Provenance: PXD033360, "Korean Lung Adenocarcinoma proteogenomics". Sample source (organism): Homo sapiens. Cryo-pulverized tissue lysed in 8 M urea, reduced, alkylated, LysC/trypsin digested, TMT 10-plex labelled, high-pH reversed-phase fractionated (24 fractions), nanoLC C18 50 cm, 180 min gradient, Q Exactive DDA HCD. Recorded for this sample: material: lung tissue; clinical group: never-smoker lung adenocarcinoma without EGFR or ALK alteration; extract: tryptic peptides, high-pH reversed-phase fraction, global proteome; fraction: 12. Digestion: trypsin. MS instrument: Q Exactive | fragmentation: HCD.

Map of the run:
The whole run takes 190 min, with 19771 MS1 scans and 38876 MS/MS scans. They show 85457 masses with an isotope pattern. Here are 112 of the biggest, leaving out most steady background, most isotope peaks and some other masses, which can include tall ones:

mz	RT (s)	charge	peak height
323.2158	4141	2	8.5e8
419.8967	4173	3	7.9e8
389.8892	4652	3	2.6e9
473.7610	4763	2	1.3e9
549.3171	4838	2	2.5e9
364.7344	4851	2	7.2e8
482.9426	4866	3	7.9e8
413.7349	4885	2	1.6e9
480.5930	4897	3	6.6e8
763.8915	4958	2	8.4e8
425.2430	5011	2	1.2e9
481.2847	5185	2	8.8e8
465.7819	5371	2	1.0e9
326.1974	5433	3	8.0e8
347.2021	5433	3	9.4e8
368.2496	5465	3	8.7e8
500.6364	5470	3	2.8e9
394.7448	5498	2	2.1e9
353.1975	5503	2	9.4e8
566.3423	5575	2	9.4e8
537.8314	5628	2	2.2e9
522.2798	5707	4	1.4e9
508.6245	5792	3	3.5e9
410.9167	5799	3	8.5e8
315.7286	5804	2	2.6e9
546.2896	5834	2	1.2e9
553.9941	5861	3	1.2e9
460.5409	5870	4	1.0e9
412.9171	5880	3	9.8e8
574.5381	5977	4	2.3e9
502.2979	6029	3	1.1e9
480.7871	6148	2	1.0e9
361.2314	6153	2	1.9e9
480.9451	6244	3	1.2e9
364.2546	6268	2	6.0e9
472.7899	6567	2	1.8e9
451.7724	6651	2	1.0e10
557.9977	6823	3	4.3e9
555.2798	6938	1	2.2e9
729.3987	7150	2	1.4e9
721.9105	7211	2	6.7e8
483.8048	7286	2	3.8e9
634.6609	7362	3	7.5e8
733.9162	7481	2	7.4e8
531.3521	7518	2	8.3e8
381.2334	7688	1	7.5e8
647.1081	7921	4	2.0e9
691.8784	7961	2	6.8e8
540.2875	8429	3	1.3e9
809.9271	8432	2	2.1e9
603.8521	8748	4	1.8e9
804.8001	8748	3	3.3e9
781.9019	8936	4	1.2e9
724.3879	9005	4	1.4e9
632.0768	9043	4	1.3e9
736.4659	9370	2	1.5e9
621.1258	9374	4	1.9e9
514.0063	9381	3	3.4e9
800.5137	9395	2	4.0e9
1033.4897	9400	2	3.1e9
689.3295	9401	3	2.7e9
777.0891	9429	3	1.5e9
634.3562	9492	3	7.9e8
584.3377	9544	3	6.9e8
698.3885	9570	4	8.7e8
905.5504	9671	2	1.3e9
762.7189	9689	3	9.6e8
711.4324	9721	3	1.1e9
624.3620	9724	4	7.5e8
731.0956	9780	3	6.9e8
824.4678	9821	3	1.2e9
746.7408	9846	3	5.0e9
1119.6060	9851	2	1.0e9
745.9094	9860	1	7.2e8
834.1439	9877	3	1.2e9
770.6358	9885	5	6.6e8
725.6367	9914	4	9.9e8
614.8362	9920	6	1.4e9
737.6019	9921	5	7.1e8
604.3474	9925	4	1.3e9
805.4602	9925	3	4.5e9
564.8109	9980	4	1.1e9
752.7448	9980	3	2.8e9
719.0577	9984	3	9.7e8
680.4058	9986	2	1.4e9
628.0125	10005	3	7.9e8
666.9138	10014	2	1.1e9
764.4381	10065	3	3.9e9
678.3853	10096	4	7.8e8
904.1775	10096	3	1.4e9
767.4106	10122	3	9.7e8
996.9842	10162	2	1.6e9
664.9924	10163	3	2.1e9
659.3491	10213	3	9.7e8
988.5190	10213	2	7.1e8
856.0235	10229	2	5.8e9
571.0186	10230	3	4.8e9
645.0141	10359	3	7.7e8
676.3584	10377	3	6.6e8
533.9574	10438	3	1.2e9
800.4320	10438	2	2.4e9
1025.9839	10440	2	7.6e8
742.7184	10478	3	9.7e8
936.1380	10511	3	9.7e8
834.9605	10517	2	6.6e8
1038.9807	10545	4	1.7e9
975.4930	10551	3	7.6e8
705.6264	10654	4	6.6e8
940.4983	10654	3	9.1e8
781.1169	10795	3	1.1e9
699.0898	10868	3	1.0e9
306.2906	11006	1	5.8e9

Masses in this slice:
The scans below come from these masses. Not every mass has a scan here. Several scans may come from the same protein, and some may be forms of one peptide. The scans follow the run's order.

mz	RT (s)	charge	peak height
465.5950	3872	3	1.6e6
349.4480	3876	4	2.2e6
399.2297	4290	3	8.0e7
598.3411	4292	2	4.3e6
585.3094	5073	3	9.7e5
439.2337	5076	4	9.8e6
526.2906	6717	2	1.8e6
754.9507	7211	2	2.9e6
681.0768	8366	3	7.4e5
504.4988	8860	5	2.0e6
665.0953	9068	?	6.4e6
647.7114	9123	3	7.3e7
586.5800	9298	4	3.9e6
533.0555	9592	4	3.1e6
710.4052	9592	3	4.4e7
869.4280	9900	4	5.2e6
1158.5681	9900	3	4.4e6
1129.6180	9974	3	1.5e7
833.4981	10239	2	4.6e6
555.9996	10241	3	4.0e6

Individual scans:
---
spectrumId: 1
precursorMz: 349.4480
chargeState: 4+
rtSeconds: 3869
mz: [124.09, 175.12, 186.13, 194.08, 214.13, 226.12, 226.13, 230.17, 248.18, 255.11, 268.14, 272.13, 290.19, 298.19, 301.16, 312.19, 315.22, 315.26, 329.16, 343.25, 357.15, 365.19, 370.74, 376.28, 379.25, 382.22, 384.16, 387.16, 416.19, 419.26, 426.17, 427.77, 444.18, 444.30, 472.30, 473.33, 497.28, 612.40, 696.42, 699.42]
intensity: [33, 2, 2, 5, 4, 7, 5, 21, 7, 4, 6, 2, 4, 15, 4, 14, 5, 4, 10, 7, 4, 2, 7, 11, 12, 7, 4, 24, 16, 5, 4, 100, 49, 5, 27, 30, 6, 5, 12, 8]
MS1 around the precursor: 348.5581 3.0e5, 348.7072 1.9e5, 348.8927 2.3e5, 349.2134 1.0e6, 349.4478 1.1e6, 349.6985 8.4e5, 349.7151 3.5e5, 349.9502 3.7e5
Interpretation: DDRGPPQRPK(+229.16) (95%)
Source protein: Eukaryotic translation initiation factor 4B (EIF4B, P23588)
Explained peaks:
y1+: 376.28
y2+: 473.33
y3++: 315.22
y4++: 379.25
y5++: 427.77
b3+: 387.16
b3++: 194.08
b4+: 444.18
y3-NH3+: 612.40
y4-NH3++: 370.74
y5-NH3++: 419.26
b4-H2O+: 426.17
a4+: 416.19
int RG-CO: 186.13
int RG: 214.13
int PQ: 226.12
int DR: 272.13
int DRG: 329.16
int PQR: 382.22
intact tag: 230.17

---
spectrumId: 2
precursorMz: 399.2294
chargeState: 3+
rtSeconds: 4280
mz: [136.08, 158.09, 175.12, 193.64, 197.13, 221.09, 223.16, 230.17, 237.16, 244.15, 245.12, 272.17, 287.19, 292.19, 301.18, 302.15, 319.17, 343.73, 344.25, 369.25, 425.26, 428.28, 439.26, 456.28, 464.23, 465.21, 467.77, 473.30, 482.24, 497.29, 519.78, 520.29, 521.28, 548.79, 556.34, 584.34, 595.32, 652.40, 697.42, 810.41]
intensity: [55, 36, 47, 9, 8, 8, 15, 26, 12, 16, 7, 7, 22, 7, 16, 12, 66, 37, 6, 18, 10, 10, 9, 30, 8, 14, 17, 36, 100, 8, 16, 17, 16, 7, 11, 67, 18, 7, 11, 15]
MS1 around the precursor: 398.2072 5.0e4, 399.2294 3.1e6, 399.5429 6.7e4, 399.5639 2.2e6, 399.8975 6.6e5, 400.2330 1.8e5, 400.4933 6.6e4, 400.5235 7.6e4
Interpretation: (+229.16)-RSQIYGSR (99%)
Source protein: X-ray repair cross-complementing protein 6 (XRCC6, P12956)
Explained peaks:
y1+: 175.12
y3+: 319.17
y4+: 482.24
y5+: 595.32
y7+: 810.41
b1++: 193.64
b2+: 473.30
b2++: 237.16
b3++: 301.18
b5++: 439.26
b6++: 467.77
y1-NH3+: 158.09
y2-NH3+: 245.12
y3-NH3+: 302.15
y4-H2O+: 464.23
y4-NH3+: 465.21
b2-NH3+: 456.28
b3-NH3+: 584.34
b4-NH3+: 697.42
int YG: 221.09
imm(Y): 136.08
intact tag: 230.17

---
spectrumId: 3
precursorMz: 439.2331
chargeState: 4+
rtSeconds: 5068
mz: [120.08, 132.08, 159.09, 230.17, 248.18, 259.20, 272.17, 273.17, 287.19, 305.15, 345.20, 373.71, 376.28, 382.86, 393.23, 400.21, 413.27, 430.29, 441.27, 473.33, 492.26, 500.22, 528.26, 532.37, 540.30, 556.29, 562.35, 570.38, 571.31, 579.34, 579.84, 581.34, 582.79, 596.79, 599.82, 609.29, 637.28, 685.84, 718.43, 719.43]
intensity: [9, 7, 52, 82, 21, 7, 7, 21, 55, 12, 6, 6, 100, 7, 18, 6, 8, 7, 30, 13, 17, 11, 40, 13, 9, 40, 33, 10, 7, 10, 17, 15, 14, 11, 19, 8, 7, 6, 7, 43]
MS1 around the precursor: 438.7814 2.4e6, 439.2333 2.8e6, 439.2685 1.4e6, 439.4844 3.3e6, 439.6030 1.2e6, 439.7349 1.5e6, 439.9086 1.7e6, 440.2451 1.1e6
Interpretation: (+229.16)-GPGDGGNRDHWK(+229.16) (99%)
Source protein: Eukaryotic translation initiation factor 4B (EIF4B, P23588)
Explained peaks:
y1+: 376.28
y2+: 562.35
y7++: 571.31
y8++: 599.82
y8+++: 400.21
y10++: 685.84
b1+: 287.19
b3+: 441.27
b4+: 556.29
b9++: 528.26
b10++: 596.79
y2-NH3++: 273.17
a1+: 259.20
a3+: 413.27
imm(W): 159.09
intact tag: 230.17

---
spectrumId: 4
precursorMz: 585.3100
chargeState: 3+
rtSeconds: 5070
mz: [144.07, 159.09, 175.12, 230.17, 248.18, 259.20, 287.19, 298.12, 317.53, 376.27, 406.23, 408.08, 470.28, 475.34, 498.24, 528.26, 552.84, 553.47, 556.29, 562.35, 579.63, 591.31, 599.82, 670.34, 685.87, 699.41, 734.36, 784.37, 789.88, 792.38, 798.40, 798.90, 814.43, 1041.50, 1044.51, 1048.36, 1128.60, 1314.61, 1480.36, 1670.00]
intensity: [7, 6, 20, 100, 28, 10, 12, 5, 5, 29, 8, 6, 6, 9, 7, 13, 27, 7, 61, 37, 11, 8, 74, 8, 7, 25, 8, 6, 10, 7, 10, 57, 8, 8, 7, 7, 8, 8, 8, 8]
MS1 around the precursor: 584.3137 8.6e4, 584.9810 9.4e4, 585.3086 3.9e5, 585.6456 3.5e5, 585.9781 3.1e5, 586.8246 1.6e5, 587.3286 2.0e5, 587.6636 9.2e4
Same neutral mass as scan 3, in a different charge state and at about the same time. Shared peaks include that scan's b1+, b4+, b9++, y1+, y2+ and y8++.
Interpretation: (+229.16)-GPGDGGNRDHWK(+229.16) (99%)
Source protein: Eukaryotic translation initiation factor 4B (EIF4B, P23588)
Explained peaks:
y1+: 376.27
y2+: 562.35
y3+: 699.41
y4+: 814.43
y8++: 599.82
y11++: 734.36
b1+: 287.19
b4+: 556.29
b6+: 670.34
b7+: 784.37
b9++: 528.26
y8-NH3++: 591.31
a1+: 259.20
prec-NH3+++: 579.63
imm(W): 159.09
intact tag: 230.17

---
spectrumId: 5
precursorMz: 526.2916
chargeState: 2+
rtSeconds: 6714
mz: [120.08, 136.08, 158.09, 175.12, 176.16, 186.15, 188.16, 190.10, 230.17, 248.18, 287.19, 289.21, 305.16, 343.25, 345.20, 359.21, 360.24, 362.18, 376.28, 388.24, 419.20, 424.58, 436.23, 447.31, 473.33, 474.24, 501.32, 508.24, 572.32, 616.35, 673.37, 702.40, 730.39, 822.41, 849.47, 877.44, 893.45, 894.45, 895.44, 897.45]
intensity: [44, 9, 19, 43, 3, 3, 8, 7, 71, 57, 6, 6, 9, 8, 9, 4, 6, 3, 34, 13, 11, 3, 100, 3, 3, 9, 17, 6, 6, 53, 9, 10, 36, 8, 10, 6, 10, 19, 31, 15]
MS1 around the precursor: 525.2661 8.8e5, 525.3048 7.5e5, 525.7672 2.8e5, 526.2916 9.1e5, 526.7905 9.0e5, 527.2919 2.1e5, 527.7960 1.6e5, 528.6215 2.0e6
Interpretation: (+229.16)-GTLDGGFR (99%)
Source protein: Chondroitin sulfate proteoglycan 4 (CSPG4, Q6UVK1)
Explained peaks:
y1+: 175.12
y4+: 436.23
b1+: 287.19
b2+: 388.24
b3+: 501.32
b4+: 616.35
b5+: 673.37
b6+: 730.39
y1-NH3+: 158.09
y2-NH3+: 305.16
y3-NH3+: 362.18
y4-NH3+: 419.20
a2+: 360.24
a3+: 473.33
a6+: 702.40
imm(F): 120.08
intact tag: 230.17

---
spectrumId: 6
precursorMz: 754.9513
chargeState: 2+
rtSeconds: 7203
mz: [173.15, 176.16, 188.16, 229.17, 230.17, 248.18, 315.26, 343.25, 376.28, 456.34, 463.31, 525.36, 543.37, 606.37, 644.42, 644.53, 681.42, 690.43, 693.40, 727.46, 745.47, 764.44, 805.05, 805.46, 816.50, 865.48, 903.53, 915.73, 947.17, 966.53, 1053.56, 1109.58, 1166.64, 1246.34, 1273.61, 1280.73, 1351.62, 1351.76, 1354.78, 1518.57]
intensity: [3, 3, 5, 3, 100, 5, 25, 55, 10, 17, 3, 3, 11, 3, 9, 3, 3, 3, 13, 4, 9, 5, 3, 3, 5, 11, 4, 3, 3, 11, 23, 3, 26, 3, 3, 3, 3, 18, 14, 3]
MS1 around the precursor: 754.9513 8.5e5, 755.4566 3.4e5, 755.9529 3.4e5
Interpretation: (+229.16)-IISTTASK(+229.16)TE (99%)
Source protein: Vesicle-associated membrane protein-associated protein B/C (VAPB, O95292)
Explained peaks:
y3+: 606.37
y4+: 693.40
y5+: 764.44
y6+: 865.48
y7+: 966.53
y8+: 1053.56
y9+: 1166.64
b1+: 343.25
b2+: 456.34
b3+: 543.37
b4+: 644.42
b5+: 745.47
b6+: 816.50
b7+: 903.53
b9++: 681.42
b3-H2O+: 525.36
b5-H2O+: 727.46
a1+: 315.26
intact tag: 230.17

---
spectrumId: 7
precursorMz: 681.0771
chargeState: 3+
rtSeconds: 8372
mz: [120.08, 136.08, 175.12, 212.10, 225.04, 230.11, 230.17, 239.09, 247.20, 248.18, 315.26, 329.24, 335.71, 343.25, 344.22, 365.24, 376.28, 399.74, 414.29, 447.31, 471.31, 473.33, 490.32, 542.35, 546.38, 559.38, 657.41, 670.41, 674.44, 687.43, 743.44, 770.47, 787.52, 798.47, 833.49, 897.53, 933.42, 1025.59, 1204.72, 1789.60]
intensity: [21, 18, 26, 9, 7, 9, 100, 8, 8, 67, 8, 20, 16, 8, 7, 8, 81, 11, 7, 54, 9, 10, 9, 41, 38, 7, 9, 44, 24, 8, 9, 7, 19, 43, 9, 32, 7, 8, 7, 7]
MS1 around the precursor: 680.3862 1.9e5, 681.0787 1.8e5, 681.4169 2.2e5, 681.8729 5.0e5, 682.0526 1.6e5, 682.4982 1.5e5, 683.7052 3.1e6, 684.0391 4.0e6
Interpretation: (+229.16)-LAGAQQVQTQIQVAK(+229.16) (99%)
Source protein: E1A-binding protein p400 (EP400, Q96L91)
Explained peaks:
y1+: 376.28
y2+: 447.31
y3+: 546.38
y4+: 674.44
y5+: 787.52
b1+: 343.25
b2+: 414.29
b3+: 471.31
b4+: 542.35
b5+: 670.41
b6+: 798.47
b7+: 897.53
b8+: 1025.59
y4-NH3+: 657.41
a1+: 315.26
int QT-H2O: 212.10
int QT: 230.11
intact tag: 230.17

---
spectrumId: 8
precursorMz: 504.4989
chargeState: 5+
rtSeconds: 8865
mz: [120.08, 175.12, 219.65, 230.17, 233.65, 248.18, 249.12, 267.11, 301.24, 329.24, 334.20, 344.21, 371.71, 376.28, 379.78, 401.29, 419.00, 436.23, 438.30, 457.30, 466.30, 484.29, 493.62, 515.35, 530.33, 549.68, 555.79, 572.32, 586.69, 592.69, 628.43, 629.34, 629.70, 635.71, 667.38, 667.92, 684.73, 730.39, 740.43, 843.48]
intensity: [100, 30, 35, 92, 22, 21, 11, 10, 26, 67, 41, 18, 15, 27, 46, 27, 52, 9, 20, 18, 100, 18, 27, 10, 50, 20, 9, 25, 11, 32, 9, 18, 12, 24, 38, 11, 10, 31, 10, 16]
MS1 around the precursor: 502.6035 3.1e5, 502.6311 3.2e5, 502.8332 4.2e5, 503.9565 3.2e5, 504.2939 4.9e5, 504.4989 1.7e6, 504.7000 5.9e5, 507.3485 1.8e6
Interpretation: (+229.16)-VHFEESSK(+229.16)LEDLLRK(+229.16) with an M+1 precursor (99%)
Source protein: X-ray repair cross-complementing protein 6 (XRCC6, P12956)
Explained peaks:
y1+: 376.28
y4++: 379.78
y10+++: 549.68
y11+++: 592.69
y12+++: 635.71
y13+++: 684.73
b1+: 329.24
b2+: 466.30
b2++: 233.65
b4++: 371.71
b5++: 436.23
y2-NH3+: 515.35
y3-NH3+: 628.43
a1+: 301.24
a2+: 438.30
imm(F): 120.08
intact tag: 230.17

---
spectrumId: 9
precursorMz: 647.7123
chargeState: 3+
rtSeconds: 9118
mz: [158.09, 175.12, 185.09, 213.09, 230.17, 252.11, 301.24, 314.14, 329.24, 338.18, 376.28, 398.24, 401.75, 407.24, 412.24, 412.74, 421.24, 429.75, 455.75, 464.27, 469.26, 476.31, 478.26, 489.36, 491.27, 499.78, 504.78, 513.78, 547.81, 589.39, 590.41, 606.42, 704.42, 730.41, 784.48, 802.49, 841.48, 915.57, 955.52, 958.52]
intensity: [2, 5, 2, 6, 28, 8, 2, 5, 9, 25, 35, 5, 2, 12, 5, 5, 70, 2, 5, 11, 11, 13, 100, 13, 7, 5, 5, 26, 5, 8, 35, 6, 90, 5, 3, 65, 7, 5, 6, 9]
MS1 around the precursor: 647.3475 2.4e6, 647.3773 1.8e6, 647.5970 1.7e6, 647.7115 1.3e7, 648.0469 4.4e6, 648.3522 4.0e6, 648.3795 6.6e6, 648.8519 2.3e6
Interpretation: (+229.16)-VFLDHNALPDTLK(+229.16) (99%)
Source protein: Integrin beta-2 (ITGB2, P05107)
Explained peaks:
y1+: 376.28
y2+: 489.36
y3+: 590.41
y5+: 802.49
y5++: 401.75
y6+: 915.57
b1+: 329.24
b2+: 476.31
b3+: 589.39
b4+: 704.42
b5+: 841.48
b5++: 421.24
b6+: 955.52
b6++: 478.26
b7++: 513.78
y5-H2O+: 784.48
b5-H2O++: 412.24
b6-H2O++: 469.26
b7-H2O++: 504.78
a1+: 301.24
int PD-CO: 185.09
int PD: 213.09
int HN: 252.11
int PDT: 314.14
intact tag: 230.17
b5-H2O++ iso1: 412.74

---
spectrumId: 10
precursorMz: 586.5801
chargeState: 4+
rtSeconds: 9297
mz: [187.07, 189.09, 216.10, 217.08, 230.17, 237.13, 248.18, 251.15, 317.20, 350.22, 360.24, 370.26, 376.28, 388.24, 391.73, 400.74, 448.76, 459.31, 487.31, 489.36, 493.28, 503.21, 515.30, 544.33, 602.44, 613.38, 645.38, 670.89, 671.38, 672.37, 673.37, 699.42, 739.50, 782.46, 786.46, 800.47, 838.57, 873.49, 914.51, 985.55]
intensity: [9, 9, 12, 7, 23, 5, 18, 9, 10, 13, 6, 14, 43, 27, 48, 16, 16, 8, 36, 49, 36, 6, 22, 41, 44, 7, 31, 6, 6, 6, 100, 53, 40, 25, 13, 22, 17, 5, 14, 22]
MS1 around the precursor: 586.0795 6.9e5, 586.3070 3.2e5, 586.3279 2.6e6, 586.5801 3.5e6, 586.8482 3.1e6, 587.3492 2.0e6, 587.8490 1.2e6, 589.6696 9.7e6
Interpretation: (+229.16)-SAVGELSEDSSNVVHLIK(+229.16) with an M+1 precursor (99%)
Source protein: Integrin beta-2 (ITGB2, P05107)
Explained peaks:
y1+: 376.28
y2+: 489.36
y3+: 602.44
y4+: 739.50
y4++: 370.26
y5+: 838.57
y9++: 613.38
y10++: 670.89
b1+: 317.20
b2+: 388.24
b3+: 487.31
b4+: 544.33
b5+: 673.37
b6+: 786.46
b7+: 873.49
a2+: 360.24
a3+: 459.31
a5+: 645.38
int GE: 187.07
int SE-CO: 189.09
int SE: 217.08
int VH: 237.13
int HL: 251.15
int VHL: 350.22
intact tag: 230.17
y10++ iso1: 671.38

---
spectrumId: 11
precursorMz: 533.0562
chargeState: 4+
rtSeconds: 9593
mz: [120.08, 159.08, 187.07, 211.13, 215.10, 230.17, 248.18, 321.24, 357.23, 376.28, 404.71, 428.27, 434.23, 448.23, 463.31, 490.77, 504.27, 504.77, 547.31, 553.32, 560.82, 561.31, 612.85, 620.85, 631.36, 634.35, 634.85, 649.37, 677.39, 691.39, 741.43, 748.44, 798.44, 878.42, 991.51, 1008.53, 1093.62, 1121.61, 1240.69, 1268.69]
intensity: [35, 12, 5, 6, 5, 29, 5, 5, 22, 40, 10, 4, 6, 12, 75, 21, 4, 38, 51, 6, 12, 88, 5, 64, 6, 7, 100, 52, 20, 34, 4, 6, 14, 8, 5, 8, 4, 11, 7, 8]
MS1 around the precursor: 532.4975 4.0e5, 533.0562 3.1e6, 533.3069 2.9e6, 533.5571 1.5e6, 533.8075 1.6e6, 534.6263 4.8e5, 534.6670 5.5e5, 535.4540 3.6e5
Interpretation: (+229.16)-YSGRDSLIFLVDASK(+229.16) (99%)
Source protein: X-ray repair cross-complementing protein 6 (XRCC6, P12956)
Explained peaks:
y1+: 376.28
y2+: 463.31
y4+: 649.37
y5+: 748.44
b5++: 404.71
b6++: 448.23
b7+: 1008.53
b7++: 504.77
b8+: 1121.61
b8++: 561.31
b9+: 1268.69
b9++: 634.85
b10++: 691.39
b12++: 798.44
y4-H2O+: 631.36
b6-NH3+: 878.42
b7-NH3+: 991.51
a8+: 1093.62
a9+: 1240.69
int AS: 159.08
int DA: 187.07
int VD: 215.10
imm(F): 120.08
intact tag: 230.17

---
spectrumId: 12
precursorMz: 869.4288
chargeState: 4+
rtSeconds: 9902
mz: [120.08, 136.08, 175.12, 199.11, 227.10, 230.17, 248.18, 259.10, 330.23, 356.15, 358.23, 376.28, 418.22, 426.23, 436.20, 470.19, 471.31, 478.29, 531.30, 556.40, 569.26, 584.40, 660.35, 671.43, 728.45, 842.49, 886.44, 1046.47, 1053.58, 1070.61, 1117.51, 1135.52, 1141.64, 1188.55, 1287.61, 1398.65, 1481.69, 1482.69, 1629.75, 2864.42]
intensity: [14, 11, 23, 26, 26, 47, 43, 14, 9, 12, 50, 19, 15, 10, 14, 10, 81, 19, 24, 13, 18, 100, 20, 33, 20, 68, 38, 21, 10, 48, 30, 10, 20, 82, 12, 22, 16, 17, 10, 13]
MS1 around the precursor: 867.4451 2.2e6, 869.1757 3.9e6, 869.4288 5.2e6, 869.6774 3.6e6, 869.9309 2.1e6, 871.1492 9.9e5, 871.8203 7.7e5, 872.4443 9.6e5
Interpretation: (+229.16)-QLISGNLDAPEGGLDAM(+15.99)MQVAAC(+57.02)PEEIGWR with an M+1 precursor (40%); alternatively (+229.16)-QLISGNLDAPEGGLDAMM(+15.99)QVAAC(+57.02)PEEIGWR with an M+1 precursor (35%); alternatively (+229.16)-QLISGNLDAP(+15.99)EGGLDAMMQVAAC(+57.02)PEEIGWR with an M+1 precursor (10%)
Localization is not certain.
Source protein: Integrin beta-2 (ITGB2, P05107)
Explained peaks, taking the likeliest candidate:
y1+: 175.12
y3+: 418.22
y4+: 531.30
y5+: 660.35
y7+: 886.44
y8+: 1046.47
y9+: 1117.51
y10+: 1188.55
y11+: 1287.61
b1+: 358.23
b2+: 471.31
b3+: 584.40
b4+: 671.43
b5+: 728.45
b6+: 842.49
b8+: 1070.61
b9+: 1141.64
y12-NH3+: 1398.65
y14-CH4SO+: 1629.75
b8-NH3+: 1053.58
a1+: 330.23
a3+: 556.40
int PE-CO: 199.11
int PE: 227.10
int SGN: 259.10
int PEE: 356.15
int PEGGLD: 569.26
intact tag: 230.17

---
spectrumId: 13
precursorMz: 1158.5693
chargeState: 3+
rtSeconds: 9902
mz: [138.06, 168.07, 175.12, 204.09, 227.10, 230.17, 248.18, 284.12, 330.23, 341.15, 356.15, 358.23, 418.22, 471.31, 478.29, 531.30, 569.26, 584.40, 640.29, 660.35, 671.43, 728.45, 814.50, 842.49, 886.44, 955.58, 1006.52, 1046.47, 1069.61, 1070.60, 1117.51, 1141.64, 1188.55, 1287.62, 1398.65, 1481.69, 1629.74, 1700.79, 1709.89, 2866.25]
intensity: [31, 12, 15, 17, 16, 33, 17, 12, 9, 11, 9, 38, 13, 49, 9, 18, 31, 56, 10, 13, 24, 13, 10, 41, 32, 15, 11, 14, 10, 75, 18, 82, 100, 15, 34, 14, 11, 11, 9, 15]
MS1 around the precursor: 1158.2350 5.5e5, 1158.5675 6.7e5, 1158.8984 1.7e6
Interpretation: (+229.16)-QLISGNLDAPEGGLDAM(+15.99)MQVAAC(+57.02)PEEIGWR (50%); alternatively (+229.16)-QLISGNLDAPEGGLDAMM(+15.99)QVAAC(+57.02)PEEIGWR (40%)
Localization is not certain.
Source protein: Integrin beta-2 (ITGB2, P05107)
Explained peaks, taking the likeliest candidate:
y1+: 175.12
y3+: 418.22
y4+: 531.30
y5+: 660.35
y7+: 886.44
y8+: 1046.47
y9+: 1117.51
y10+: 1188.55
y11+: 1287.62
b1+: 358.23
b2+: 471.31
b3+: 584.40
b4+: 671.43
b5+: 728.45
b6+: 842.49
b7+: 955.58
b8+: 1070.60
b9+: 1141.64
b15+: 1709.89
y12-NH3+: 1398.65
y14-CH4SO+: 1629.74
y15-CH4SO+: 1700.79
a1+: 330.23
a6+: 814.50
int PE: 227.10
int DAP: 284.12
int PEGG: 341.15
int PEE: 356.15
int PEGGLD: 569.26
intact tag: 230.17

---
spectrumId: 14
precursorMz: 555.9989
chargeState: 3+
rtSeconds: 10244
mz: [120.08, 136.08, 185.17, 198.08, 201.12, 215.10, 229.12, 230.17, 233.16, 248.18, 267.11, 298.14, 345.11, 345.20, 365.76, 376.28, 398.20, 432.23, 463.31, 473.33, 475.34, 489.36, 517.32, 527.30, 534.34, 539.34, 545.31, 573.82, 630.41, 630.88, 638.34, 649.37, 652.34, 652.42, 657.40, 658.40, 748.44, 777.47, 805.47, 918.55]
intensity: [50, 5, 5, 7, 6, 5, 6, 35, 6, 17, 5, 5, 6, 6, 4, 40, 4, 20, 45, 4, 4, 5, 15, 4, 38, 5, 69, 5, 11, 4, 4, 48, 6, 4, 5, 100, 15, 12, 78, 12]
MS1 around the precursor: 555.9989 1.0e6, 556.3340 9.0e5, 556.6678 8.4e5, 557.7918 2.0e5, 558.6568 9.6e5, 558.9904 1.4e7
Compared with scan 11, this peptide measures about 463.22 Da lighter. Shared peaks include scan 11's y1+, y2+, y4+ and y5+. Shifted by that mass: scan 11's b7+ to 545.31 (b3+ here), b8+ to 658.40 (b4+ here), b9+ to 805.47 (b5+ here).
Interpretation: (+229.16)-DSLIFLVDASK(+229.16) (99%)
Source protein: X-ray repair cross-complementing protein 6 (XRCC6, P12956)
Explained peaks:
y1+: 376.28
y2+: 463.31
y3+: 534.34
y4+: 649.37
y5+: 748.44
b1+: 345.20
b2+: 432.23
b3+: 545.31
b4+: 658.40
b5+: 805.47
b6+: 918.55
b3-H2O+: 527.30
a3+: 517.32
a4+: 630.41
a5+: 777.47
int SL: 201.12
int VD: 215.10
imm(F): 120.08
intact tag: 230.17

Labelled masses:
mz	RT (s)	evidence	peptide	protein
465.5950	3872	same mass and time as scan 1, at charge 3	DDRGPPQRPK(+229.16)	EIF4B
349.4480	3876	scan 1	DDRGPPQRPK(+229.16)	EIF4B
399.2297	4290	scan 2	(+229.16)-RSQIYGSR	XRCC6
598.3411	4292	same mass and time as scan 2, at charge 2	(+229.16)-RSQIYGSR	XRCC6
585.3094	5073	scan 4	(+229.16)-GPGDGGNRDHWK(+229.16)	EIF4B
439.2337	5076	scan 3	(+229.16)-GPGDGGNRDHWK(+229.16)	EIF4B
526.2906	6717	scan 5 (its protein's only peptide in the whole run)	(+229.16)-GTLDGGFR	CSPG4 (rests on one peptide)
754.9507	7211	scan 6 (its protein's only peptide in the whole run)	(+229.16)-IISTTASK(+229.16)TE	VAPB (rests on one peptide)
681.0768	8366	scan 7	(+229.16)-LAGAQQVQTQIQVAK(+229.16)	EP400
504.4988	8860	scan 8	(+229.16)-VHFEESSK(+229.16)LEDLLRK(+229.16) with an M+1 precursor	XRCC6
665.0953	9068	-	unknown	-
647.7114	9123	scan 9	(+229.16)-VFLDHNALPDTLK(+229.16)	ITGB2
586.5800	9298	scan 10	(+229.16)-SAVGELSEDSSNVVHLIK(+229.16) with an M+1 precursor	ITGB2
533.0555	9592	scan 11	(+229.16)-YSGRDSLIFLVDASK(+229.16)	XRCC6
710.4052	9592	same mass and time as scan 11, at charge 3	(+229.16)-YSGRDSLIFLVDASK(+229.16)	XRCC6
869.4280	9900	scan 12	(+229.16)-QLISGNLDAPEGGLDAM(+15.99)MQVAAC(+57.02)PEEIGWR with an M+1 precursor (site uncertain)	ITGB2
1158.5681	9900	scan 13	(+229.16)-QLISGNLDAPEGGLDAM(+15.99)MQVAAC(+57.02)PEEIGWR (site uncertain)	ITGB2
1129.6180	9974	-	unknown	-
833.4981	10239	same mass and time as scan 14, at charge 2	(+229.16)-DSLIFLVDASK(+229.16)	XRCC6
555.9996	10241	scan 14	(+229.16)-DSLIFLVDASK(+229.16)	XRCC6

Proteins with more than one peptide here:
- Scans 1, 3 and 4: 2 peptides of Eukaryotic translation initiation factor 4B (EIF4B, P23588). These scans cover residues 324-333 and 546-557 of its 611 residues.
- Scans 2, 8, 11 and 14: 4 peptides of X-ray repair cross-complementing protein 6 (XRCC6, P12956). These scans cover residues 32-46, 231-245 and 318-325 of its 609 residues.
- Scans 9, 10, 12 and 13: 3 peptides of Integrin beta-2 (ITGB2, P05107). These scans cover residues 224-253, 340-357 and 367-379 of its 769 residues.